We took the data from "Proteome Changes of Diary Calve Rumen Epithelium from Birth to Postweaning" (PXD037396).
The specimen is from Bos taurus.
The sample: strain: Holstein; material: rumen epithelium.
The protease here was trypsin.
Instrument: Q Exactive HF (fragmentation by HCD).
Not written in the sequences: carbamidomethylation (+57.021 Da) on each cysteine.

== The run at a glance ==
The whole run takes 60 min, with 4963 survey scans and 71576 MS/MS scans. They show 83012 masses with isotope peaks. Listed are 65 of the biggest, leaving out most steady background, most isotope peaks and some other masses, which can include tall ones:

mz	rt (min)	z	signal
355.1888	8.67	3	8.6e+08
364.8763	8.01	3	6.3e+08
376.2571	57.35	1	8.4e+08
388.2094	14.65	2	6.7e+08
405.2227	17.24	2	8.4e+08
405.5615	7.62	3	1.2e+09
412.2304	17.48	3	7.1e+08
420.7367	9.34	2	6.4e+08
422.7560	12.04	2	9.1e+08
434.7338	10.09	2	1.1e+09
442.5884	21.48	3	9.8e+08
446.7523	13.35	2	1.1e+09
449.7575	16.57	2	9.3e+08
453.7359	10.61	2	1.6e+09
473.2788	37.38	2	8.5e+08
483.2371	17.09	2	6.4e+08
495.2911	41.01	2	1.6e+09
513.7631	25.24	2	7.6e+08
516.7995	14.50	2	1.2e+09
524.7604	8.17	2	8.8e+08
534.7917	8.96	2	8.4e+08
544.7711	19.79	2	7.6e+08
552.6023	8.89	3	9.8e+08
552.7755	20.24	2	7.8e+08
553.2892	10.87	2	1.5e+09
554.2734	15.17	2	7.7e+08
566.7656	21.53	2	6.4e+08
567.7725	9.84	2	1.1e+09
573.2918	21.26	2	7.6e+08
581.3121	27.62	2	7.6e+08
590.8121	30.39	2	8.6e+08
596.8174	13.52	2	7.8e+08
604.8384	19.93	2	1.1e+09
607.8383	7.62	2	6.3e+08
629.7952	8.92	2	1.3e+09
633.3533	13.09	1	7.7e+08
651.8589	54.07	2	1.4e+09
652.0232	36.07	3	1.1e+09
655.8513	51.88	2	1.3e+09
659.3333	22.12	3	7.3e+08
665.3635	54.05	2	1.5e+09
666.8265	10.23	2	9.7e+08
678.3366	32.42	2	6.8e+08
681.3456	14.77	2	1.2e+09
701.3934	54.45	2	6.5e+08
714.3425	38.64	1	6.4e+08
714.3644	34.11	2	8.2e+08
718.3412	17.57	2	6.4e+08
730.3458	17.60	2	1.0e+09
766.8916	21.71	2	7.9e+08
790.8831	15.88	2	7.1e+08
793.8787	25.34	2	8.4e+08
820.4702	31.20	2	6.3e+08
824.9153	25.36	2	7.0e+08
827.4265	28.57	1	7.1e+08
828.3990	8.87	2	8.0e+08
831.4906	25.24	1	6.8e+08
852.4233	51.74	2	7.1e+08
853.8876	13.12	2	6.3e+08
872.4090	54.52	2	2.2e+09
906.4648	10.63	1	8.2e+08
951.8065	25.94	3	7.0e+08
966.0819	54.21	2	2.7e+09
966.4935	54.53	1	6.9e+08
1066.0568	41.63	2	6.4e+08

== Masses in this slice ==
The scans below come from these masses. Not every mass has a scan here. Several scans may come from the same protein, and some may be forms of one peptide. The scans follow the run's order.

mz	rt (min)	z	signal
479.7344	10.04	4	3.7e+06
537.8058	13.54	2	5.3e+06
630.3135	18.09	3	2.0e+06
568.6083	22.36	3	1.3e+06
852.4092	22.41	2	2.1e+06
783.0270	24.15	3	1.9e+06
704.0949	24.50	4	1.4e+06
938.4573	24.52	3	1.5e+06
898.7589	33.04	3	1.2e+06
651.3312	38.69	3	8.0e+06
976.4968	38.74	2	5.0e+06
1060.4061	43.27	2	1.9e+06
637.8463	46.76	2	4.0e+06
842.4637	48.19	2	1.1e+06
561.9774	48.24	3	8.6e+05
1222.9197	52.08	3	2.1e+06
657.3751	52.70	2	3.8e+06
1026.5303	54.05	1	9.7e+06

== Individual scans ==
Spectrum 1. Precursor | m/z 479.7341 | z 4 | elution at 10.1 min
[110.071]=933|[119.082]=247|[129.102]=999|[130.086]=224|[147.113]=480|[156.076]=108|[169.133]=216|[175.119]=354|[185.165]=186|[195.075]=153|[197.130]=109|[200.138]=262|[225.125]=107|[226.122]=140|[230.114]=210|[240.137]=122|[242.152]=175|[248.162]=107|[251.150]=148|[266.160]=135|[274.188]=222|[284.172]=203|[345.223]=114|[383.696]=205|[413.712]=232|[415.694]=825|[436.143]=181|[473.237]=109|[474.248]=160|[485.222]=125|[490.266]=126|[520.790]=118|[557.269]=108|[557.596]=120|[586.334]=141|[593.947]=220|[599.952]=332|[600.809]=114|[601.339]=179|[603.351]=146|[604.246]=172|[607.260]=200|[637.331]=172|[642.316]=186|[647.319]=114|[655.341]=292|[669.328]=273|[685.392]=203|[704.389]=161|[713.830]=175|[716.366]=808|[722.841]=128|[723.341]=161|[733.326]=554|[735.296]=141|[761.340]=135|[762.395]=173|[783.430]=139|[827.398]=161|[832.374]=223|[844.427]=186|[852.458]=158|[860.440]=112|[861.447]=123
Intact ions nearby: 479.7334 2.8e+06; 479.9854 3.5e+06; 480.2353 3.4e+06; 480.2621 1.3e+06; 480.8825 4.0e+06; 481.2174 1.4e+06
Peak annotations: 147.113 y1 | 284.172 y2 | 655.341 y5 | 783.430 y6 | 520.790 y9++ | 600.809 y10++ | 722.841 y12++ | 230.114 b2 | 129.102 y1-H2O | 130.086 y1-NH3 | 266.160 y2-H2O | 637.331 y5-H2O | 713.830 y12-H2O++ | 110.071 imm H | 723.341 y12++ 13C
Top candidate: TQNKEDCSGLKEELHK
ID confidence: 99%
Not ruled out: none
From: Glutathione-dependent dehydroascorbate reductase (LOC785216, E1BJ08)

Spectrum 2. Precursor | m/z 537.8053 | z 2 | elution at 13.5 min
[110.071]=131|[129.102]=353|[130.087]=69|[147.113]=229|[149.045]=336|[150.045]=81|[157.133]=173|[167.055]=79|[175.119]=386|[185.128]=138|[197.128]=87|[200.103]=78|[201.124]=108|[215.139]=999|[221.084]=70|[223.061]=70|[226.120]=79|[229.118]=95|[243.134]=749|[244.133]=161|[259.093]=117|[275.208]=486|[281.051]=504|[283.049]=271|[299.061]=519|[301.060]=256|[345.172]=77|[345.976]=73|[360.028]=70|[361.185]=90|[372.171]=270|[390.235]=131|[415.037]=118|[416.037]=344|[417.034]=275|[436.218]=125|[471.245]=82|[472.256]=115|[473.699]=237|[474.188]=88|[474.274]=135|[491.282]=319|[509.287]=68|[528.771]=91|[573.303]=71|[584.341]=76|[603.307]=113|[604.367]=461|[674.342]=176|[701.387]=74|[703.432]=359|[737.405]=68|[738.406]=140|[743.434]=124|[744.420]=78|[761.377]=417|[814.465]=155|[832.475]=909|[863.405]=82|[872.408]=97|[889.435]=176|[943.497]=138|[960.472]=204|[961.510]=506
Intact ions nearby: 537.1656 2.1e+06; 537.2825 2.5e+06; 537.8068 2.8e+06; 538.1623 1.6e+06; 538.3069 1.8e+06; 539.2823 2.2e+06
Peak annotations: 147.113 y1 | 275.208 y2 | 390.235 y3 | 491.282 y4 | 604.367 y5 | 703.432 y6 | 832.475 y7 | 961.510 y8 | 243.134 b2 | 372.171 b3 | 471.245 b4 | 129.102 y1-H2O | 130.087 y1-NH3 | 814.465 y7-H2O | 472.256 y8-H2O++ | 215.139 a2 | 201.124 internal-EV-CO | 229.118 internal-EV | 259.093 internal-EE
Top candidate: LEEVLTDKK
ID confidence: 99%
Not ruled out: none
From: Glutathione-dependent dehydroascorbate reductase (LOC785216, E1BJ08)
Probable co-eluting peptide: IAQSAELADR, charge 2, m/z 537.28; its peaks: 175.119 y1 | 185.128 b2 | 361.185 y3 | 603.307 y5 | 674.342 y6 | 761.377 y7 | 889.435 y8 | 960.472 y9

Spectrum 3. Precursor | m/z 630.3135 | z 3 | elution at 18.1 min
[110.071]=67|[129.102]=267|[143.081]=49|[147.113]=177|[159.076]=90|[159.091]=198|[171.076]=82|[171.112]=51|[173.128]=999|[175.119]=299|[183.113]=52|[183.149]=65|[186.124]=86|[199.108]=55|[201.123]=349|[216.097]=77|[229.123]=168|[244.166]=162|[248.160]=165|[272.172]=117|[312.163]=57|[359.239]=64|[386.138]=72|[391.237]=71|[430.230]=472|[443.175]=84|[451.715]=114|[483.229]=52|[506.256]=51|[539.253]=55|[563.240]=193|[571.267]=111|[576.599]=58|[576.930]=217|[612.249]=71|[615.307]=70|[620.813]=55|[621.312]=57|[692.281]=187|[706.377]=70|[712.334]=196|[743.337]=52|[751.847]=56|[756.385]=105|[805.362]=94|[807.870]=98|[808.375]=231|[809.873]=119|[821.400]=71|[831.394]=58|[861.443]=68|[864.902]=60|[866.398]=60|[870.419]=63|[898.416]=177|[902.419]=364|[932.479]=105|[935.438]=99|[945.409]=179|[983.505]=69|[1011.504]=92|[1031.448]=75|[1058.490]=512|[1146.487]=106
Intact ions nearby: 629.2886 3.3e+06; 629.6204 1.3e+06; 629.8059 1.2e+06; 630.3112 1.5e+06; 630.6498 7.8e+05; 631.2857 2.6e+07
Peak annotations: 147.113 y1 | 244.166 y2 | 391.237 y3 | 506.256 y4 | 706.377 y6 | 821.400 y7 | 935.438 y8 | 186.124 b2 | 756.385 b7 | 129.102 y1-H2O
Top candidate: GKKPTEDPTNDTVDFPK
ID confidence: 90%
Not ruled out: none
From: Catenin delta 1 (CTNND1, A0ABI0NUK1)
Probable co-eluting peptide: IDEPLEGSEDR, charge 2, m/z 630.29; its peaks: 175.119 y1 | 563.240 y5 | 692.281 y6 | 902.419 y8 | 1146.487 y10

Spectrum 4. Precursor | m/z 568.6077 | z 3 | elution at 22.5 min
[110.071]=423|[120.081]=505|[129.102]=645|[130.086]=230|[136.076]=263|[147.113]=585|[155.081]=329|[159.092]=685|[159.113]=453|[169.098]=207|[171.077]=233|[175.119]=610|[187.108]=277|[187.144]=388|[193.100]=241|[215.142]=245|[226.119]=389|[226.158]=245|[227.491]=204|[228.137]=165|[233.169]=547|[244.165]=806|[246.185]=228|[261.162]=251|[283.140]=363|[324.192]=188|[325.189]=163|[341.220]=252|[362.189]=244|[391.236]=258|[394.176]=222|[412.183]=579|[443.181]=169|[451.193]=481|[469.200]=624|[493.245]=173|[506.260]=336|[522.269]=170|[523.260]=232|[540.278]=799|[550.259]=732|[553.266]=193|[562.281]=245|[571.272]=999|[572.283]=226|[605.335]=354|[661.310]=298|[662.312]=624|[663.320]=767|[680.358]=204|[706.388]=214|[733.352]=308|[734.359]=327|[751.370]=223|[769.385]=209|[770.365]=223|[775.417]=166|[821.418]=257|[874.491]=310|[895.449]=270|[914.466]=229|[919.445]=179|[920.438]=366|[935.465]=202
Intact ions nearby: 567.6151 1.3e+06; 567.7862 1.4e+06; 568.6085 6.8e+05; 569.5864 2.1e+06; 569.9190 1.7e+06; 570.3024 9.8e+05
Relative to scan 3, the neutral mass is about 185.12 Da lighter. The peaks in common include that scan's y1, y2, y3, y4, y6 and y7. Moved by the same mass: that scan's b7 to 571.272 (b5 here).
Peak annotations: 147.113 y1 | 244.165 y2 | 391.236 y3 | 506.260 y4 | 605.335 y5 | 706.388 y6 | 821.418 y7 | 935.465 y8 | 226.158 b2 | 571.272 b5 | 769.385 b7 | 550.259 b10++ | 129.102 y1-H2O | 130.086 y1-NH3 | 553.266 b5-H2O | 751.370 b7-H2O | 770.365 b14-H2O++ | 443.181 internal-PTED | 120.081 imm F
Top candidate: KPTEDPTNDTVDFPK
ID confidence: 99%
Not ruled out: none
From: Catenin delta 1 (CTNND1, A0ABI0NUK1)

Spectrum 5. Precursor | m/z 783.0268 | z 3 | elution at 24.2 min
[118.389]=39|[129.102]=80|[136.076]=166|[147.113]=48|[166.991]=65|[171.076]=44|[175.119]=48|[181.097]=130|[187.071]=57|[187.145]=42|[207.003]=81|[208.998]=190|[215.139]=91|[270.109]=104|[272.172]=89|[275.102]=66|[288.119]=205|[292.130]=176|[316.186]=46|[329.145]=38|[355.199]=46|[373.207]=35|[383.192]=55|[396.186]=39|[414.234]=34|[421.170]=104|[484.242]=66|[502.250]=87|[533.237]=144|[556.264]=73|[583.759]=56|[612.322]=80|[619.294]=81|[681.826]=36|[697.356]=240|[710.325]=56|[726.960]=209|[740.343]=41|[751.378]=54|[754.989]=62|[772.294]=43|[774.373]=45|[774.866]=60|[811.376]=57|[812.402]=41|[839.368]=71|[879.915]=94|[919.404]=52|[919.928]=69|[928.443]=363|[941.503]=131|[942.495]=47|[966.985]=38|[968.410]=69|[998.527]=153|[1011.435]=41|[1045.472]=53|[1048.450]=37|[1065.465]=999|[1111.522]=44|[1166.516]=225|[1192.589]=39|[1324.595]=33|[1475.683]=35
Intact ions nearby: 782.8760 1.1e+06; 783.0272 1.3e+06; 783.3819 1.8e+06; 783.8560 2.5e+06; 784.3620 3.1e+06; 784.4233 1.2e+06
Peak annotations: 147.113 y1 | 740.343 y7 | 811.376 y8 | 1045.472 y10 | 1475.683 y15 | 879.915 y18++ | 928.443 y19++ | 292.130 b2 | 421.170 b3 | 1065.465 b21++ | 129.102 y1-H2O | 919.928 y19-NH3++ | 275.102 b2-NH3 | 329.145 internal-QEA | 355.199 internal-PSVA | 136.076 imm Y
Top candidate: YQEAPPSVANSTGPHAASCFGAK
ID confidence: 90%
Not ruled out: none
From: Catenin delta 1 (CTNND1, A0ABI0NUK1)
Probable co-eluting peptide: ADTLTPEECQQFK, charge 2, m/z 783.86; its peaks: 187.071 b2 | 288.119 b3 | 502.250 b5 | 710.325 y5 | 839.368 y6 | 968.410 y7 | 1166.516 y9

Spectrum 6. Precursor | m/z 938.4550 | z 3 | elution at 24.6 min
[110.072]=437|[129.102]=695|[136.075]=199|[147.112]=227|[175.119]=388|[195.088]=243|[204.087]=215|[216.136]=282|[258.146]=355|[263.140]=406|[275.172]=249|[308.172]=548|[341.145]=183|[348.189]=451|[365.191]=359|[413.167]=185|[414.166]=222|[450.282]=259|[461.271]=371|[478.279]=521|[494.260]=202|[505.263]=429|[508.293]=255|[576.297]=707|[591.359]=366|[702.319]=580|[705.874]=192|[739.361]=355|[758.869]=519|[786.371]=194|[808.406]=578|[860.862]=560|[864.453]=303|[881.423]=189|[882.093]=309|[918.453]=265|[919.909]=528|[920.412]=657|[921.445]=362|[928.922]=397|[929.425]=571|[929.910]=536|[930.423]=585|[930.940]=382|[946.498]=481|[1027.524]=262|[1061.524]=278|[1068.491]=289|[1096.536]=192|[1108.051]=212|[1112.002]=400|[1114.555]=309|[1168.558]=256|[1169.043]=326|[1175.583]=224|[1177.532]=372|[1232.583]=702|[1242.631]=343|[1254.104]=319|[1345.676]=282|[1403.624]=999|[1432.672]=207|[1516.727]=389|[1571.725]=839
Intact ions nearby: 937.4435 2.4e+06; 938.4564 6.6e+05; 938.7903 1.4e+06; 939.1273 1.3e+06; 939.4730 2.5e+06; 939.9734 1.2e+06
Peak annotations: 147.112 y1 | 275.172 y2 | 505.263 y4 | 918.453 y8 | 1177.532 y11 | 1403.624 y13 | 702.319 y13++ | 1571.725 y15 | 786.371 y15++ | 1068.491 y20++ | 1112.002 y21++ | 1168.558 y22++ | 308.172 b3 | 365.191 b4 | 478.279 b5 | 591.359 b6 | 864.453 b9 | 1027.524 b10 | 1114.555 b11 | 1242.631 b12 | 705.874 b14++ | 129.102 y1-H2O | 258.146 y2-NH3 | 1096.536 b11-H2O | 450.282 a5 | 110.072 imm H | 136.075 imm Y
Top candidate: LGHGLLSGEYSKPAPESGDGEQVTEQK
ID confidence: 99%
Not ruled out: none
From: Ubiquitin carboxyl-terminal hydrolase (USP5, F1N3P2)

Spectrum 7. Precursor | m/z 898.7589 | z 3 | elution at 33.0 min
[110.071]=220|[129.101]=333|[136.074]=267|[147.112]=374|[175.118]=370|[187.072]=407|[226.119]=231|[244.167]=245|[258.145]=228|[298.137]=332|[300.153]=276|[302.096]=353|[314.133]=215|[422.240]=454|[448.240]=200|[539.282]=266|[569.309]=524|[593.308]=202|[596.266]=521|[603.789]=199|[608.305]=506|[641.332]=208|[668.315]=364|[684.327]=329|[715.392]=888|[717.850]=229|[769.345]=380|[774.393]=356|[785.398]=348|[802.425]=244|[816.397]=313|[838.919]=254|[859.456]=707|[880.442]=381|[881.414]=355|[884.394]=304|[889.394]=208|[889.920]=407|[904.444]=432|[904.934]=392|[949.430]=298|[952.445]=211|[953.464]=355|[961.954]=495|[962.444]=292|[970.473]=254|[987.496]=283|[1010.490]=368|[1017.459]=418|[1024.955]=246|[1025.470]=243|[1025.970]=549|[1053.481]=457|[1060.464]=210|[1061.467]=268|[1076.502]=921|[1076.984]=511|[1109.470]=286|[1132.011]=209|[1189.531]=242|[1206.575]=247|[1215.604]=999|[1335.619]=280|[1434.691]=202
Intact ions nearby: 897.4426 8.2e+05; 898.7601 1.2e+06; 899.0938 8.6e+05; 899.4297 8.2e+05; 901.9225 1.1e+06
Peak annotations: 147.112 y1 | 448.240 y4 | 715.392 y7 | 802.425 y8 | 859.456 y9 | 987.496 y10 | 1215.604 y12 | 608.305 y12++ | 970.473 y19++ | 187.072 b2 | 300.153 b3 | 668.315 b7 | 884.394 b9 | 129.101 y1-H2O | 785.398 y8-NH3 | 961.954 y19-NH3++ | 1189.531 y24-NH3++ | 298.137 internal-APE | 314.133 internal-SEP | 596.266 internal-PSGPQE
Top candidate: EGLAPEASEPSGPQEPMQGSPGLAETK
ID confidence: 90%
Not ruled out: none
From: Lymphocyte-specific protein 1 (LSP1, Q0P5E0)

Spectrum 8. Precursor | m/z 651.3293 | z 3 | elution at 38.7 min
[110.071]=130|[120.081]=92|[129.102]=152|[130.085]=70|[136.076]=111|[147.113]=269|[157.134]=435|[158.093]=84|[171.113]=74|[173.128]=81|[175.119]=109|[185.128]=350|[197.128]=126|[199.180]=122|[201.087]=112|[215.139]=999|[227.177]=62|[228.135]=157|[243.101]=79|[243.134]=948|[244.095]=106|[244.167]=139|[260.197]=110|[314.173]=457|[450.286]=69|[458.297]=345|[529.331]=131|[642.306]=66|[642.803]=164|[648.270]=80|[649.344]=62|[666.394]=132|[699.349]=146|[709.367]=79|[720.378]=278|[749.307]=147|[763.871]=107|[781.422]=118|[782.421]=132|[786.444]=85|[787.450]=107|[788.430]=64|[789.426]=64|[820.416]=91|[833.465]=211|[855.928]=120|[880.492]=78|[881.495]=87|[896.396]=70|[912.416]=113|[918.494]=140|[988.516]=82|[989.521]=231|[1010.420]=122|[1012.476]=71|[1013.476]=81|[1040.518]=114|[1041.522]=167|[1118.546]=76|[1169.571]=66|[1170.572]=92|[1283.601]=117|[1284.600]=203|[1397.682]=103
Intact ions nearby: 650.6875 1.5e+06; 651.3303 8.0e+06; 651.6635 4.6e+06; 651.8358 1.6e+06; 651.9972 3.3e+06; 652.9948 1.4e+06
Peak annotations: 147.113 y1 | 260.197 y2 | 458.297 y4 | 529.331 y5 | 666.394 y6 | 781.422 y7 | 880.492 y8 | 1040.518 y9 | 1169.571 y10 | 1283.601 y11 | 642.306 y11++ | 243.134 b2 | 314.173 b3 | 129.102 y1-H2O | 130.085 y1-NH3 | 215.139 a2 | 157.134 internal-AL-CO | 185.128 internal-AL | 201.087 internal-EA | 228.135 internal-LN | 244.095 internal-NE | 110.071 imm H | 881.495 y8 13C | 1170.572 y10 13C
Top candidate: LEALELNECVDHAPTLK
ID confidence: 99%
Not ruled out: none
From: Glutathione-dependent dehydroascorbate reductase (LOC785216, E1BJ08)

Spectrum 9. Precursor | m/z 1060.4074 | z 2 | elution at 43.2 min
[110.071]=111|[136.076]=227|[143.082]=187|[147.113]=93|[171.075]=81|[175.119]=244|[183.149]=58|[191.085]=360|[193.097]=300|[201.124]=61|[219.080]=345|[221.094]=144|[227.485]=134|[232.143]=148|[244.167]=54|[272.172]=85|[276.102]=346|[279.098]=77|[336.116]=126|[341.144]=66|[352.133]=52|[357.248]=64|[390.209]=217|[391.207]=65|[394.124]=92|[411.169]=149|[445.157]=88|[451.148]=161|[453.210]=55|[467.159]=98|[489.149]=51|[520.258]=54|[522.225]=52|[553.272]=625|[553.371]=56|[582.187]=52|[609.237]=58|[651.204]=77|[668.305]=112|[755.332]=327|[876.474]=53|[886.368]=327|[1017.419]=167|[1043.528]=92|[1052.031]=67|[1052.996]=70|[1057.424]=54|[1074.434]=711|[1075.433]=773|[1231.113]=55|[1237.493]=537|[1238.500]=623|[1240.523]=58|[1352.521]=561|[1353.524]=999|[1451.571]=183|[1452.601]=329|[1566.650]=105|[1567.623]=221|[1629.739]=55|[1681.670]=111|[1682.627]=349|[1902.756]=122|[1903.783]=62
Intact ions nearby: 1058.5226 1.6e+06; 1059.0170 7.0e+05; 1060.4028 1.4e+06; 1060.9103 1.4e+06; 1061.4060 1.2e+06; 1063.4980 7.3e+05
Peak annotations: 175.119 y1 | 232.143 y2 | 390.209 y4 | 553.272 y5 | 668.305 y6 | 755.332 y7 | 886.368 y8 | 1017.419 y9 | 1074.434 y10 | 1237.493 y11 | 1352.521 y12 | 1451.571 y13 | 1566.650 y14 | 1681.670 y15 | 219.080 b2 | 276.102 b3 | 1057.424 y10-NH3 | 651.204 b6-H2O | 191.085 a2 | 193.097 internal-GY-CO | 221.094 internal-GY | 279.098 internal-YD | 352.133 internal-MGY | 394.124 internal-YDD | 445.157 internal-DDVD | 451.148 internal-GYDD | 467.159 internal-MGYD | 136.076 imm Y | 1075.433 y10 13C | 1238.500 y11 13C
Top candidate: SMGYDDVDYGMMSDYGTGR
ID confidence: 99%
Not ruled out: none
From: Catenin delta 1 (CTNND1, A0ABI0NUK1)

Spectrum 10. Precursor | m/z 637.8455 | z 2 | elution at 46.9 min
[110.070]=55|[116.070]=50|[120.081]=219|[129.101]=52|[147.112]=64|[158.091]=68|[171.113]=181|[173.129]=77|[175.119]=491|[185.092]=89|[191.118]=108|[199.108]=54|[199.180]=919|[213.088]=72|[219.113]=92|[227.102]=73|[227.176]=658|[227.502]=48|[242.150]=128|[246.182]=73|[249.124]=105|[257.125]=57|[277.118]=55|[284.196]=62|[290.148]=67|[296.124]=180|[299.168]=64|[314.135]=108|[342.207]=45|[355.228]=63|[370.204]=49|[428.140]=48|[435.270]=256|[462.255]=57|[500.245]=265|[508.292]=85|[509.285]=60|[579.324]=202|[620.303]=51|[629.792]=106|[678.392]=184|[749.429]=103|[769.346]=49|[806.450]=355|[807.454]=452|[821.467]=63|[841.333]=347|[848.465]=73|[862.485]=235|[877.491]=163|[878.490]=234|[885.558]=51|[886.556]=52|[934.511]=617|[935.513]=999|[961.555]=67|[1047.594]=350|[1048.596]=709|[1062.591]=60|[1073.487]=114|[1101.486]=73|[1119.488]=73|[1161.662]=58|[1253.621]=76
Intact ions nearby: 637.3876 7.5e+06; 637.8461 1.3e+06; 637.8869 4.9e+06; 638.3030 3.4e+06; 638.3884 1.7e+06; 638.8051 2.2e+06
Peak annotations: 147.112 y1 | 246.182 y2 | 462.255 y4 | 862.485 y8 | 961.555 y9 | 1062.591 y10 | 213.088 b2 | 314.135 b3 | 500.245 b5 | 129.101 y1-H2O | 296.124 b3-H2O | 185.092 a2
Top candidate: DPTVSSLLTDVK
ID confidence: 90%
Not ruled out: none
From: Glutathione-dependent dehydroascorbate reductase (LOC785216, E1BJ08)
Probable co-eluting peptide: LLLGAGAVAYGIR, charge 2, m/z 637.39; its peaks: 175.119 y1 | 227.176 b2 | 579.324 y5 | 678.392 y6 | 749.429 y7 | 806.450 y8 | 877.491 y9 | 934.511 y10 | 1047.594 y11

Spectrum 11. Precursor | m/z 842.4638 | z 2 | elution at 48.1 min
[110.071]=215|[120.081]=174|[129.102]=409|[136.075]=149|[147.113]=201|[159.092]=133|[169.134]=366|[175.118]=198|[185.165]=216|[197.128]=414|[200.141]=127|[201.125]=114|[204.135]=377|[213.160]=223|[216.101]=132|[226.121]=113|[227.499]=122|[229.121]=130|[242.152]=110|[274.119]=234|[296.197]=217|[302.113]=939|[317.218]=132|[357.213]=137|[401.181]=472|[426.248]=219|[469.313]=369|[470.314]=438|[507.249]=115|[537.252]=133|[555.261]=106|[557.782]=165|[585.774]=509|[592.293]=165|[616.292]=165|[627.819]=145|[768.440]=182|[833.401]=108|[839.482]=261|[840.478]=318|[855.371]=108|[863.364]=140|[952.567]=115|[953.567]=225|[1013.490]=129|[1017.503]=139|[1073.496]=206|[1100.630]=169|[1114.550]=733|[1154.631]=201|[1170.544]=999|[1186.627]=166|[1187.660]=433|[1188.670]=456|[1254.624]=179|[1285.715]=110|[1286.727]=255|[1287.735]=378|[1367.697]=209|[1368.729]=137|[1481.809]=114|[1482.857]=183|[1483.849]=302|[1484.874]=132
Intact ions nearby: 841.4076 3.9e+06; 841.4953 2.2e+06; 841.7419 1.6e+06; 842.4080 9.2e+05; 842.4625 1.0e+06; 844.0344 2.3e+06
Peak annotations: 147.113 y1 | 204.135 y2 | 317.218 y3 | 216.101 b2 | 1013.490 b9 | 507.249 b9++ | 592.293 b11++ | 1254.624 b12 | 627.819 b12++ | 1367.697 b13 | 129.102 y1-H2O
Top candidate: SQEGRPMQVIGALIGK
ID confidence: 90%
Not ruled out: none
From: COP9 signalosome complex subunit 6 (COPS6, A6QQ21)

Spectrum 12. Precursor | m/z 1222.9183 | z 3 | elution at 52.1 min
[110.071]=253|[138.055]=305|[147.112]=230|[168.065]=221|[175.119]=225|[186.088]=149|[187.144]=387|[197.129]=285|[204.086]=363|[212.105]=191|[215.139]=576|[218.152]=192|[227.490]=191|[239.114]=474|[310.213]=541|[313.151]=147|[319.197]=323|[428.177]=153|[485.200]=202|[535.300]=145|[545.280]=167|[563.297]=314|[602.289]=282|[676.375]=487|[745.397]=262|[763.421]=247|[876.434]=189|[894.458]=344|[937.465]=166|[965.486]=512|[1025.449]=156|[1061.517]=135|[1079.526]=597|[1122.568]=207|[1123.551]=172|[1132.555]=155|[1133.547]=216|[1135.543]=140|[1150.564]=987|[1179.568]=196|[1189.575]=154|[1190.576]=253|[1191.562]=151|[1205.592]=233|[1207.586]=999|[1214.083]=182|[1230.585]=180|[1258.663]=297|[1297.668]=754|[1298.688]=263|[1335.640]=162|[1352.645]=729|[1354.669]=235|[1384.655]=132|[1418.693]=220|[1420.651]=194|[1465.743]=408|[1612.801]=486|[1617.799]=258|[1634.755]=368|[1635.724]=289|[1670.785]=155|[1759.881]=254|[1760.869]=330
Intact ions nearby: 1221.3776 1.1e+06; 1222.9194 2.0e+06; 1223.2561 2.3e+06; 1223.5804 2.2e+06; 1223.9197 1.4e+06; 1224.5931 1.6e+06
Peak annotations: no ion series assigned
Top candidate: unassigned

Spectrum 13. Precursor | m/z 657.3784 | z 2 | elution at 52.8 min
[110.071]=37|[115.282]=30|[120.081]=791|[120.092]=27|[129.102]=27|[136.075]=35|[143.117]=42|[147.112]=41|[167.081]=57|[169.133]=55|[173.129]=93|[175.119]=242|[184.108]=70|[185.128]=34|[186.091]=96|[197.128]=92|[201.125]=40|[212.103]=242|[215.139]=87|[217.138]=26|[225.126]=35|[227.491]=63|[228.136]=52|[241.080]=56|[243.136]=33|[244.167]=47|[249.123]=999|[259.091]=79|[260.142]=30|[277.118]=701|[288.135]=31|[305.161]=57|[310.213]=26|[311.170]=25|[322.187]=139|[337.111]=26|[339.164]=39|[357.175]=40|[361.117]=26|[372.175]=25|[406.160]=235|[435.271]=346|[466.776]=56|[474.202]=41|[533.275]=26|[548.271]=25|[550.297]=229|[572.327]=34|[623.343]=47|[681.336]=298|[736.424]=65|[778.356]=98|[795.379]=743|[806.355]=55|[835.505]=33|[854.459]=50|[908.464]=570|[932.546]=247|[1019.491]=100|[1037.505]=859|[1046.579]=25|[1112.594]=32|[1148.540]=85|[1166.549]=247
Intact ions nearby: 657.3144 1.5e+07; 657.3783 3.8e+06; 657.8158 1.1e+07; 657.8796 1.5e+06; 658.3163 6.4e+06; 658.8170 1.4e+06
Peak annotations: 147.112 y1 | 623.343 y5 | 736.424 y6 | 835.505 y7 | 932.546 y8 | 466.776 y8++ | 1046.579 y9 | 572.327 y10++ | 129.102 y1-H2O | 143.117 a2 | 136.075 imm Y
Top candidate: GLPNPVLYLAEK
ID confidence: 90%
Not ruled out: none
From: Dual oxidase maturation factor 2 (DUOXA2, A0AAA9TX66)
Probable co-eluting peptide: FEELNMDLFR, charge 2, m/z 657.31; its peaks: 175.119 y1 | 277.118 b2 | 322.187 y2 | 406.160 b3 | 435.271 y3 | 550.297 y4 | 681.336 y5 | 795.379 y6 | 908.464 y7 | 1037.505 y8 | 1166.549 y9

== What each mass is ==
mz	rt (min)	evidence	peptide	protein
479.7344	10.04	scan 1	TQNKEDCSGLKEELHK	Glutathione-dependent dehydroascorbate reductase (E1BJ08)
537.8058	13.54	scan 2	LEEVLTDKK	Glutathione-dependent dehydroascorbate reductase (E1BJ08)
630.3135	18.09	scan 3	GKKPTEDPTNDTVDFPK	CTNND1
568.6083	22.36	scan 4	KPTEDPTNDTVDFPK	CTNND1
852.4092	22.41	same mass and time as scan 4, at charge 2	KPTEDPTNDTVDFPK	CTNND1
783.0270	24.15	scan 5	YQEAPPSVANSTGPHAASCFGAK	CTNND1
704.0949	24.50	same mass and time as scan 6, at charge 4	LGHGLLSGEYSKPAPESGDGEQVTEQK	USP5
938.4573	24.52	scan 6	LGHGLLSGEYSKPAPESGDGEQVTEQK	USP5
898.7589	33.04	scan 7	EGLAPEASEPSGPQEPMQGSPGLAETK	LSP1
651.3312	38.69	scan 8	LEALELNECVDHAPTLK	Glutathione-dependent dehydroascorbate reductase (E1BJ08)
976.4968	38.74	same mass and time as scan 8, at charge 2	LEALELNECVDHAPTLK	Glutathione-dependent dehydroascorbate reductase (E1BJ08)
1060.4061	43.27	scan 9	SMGYDDVDYGMMSDYGTGR	CTNND1
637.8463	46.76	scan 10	DPTVSSLLTDVK	Glutathione-dependent dehydroascorbate reductase (E1BJ08)
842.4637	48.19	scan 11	SQEGRPMQVIGALIGK	COPS6
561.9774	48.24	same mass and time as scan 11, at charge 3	SQEGRPMQVIGALIGK	COPS6
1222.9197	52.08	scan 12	unlabelled	-
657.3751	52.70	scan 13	GLPNPVLYLAEK	DUOXA2
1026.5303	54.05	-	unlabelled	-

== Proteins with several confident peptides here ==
- Scans 1, 2, 8 and 10: 4 peptides of Glutathione-dependent dehydroascorbate reductase (LOC785216, E1BJ08). These scans cover residues 464-479, 484-492, 515-531 and 540-551 of its 572 residues.
- Scans 3, 4, 5 and 9: 4 peptides of Catenin delta 1 (CTNND1, A0ABI0NUK1). These scans cover residues 288-306, 600-622 and 626-642 of its 983 residues.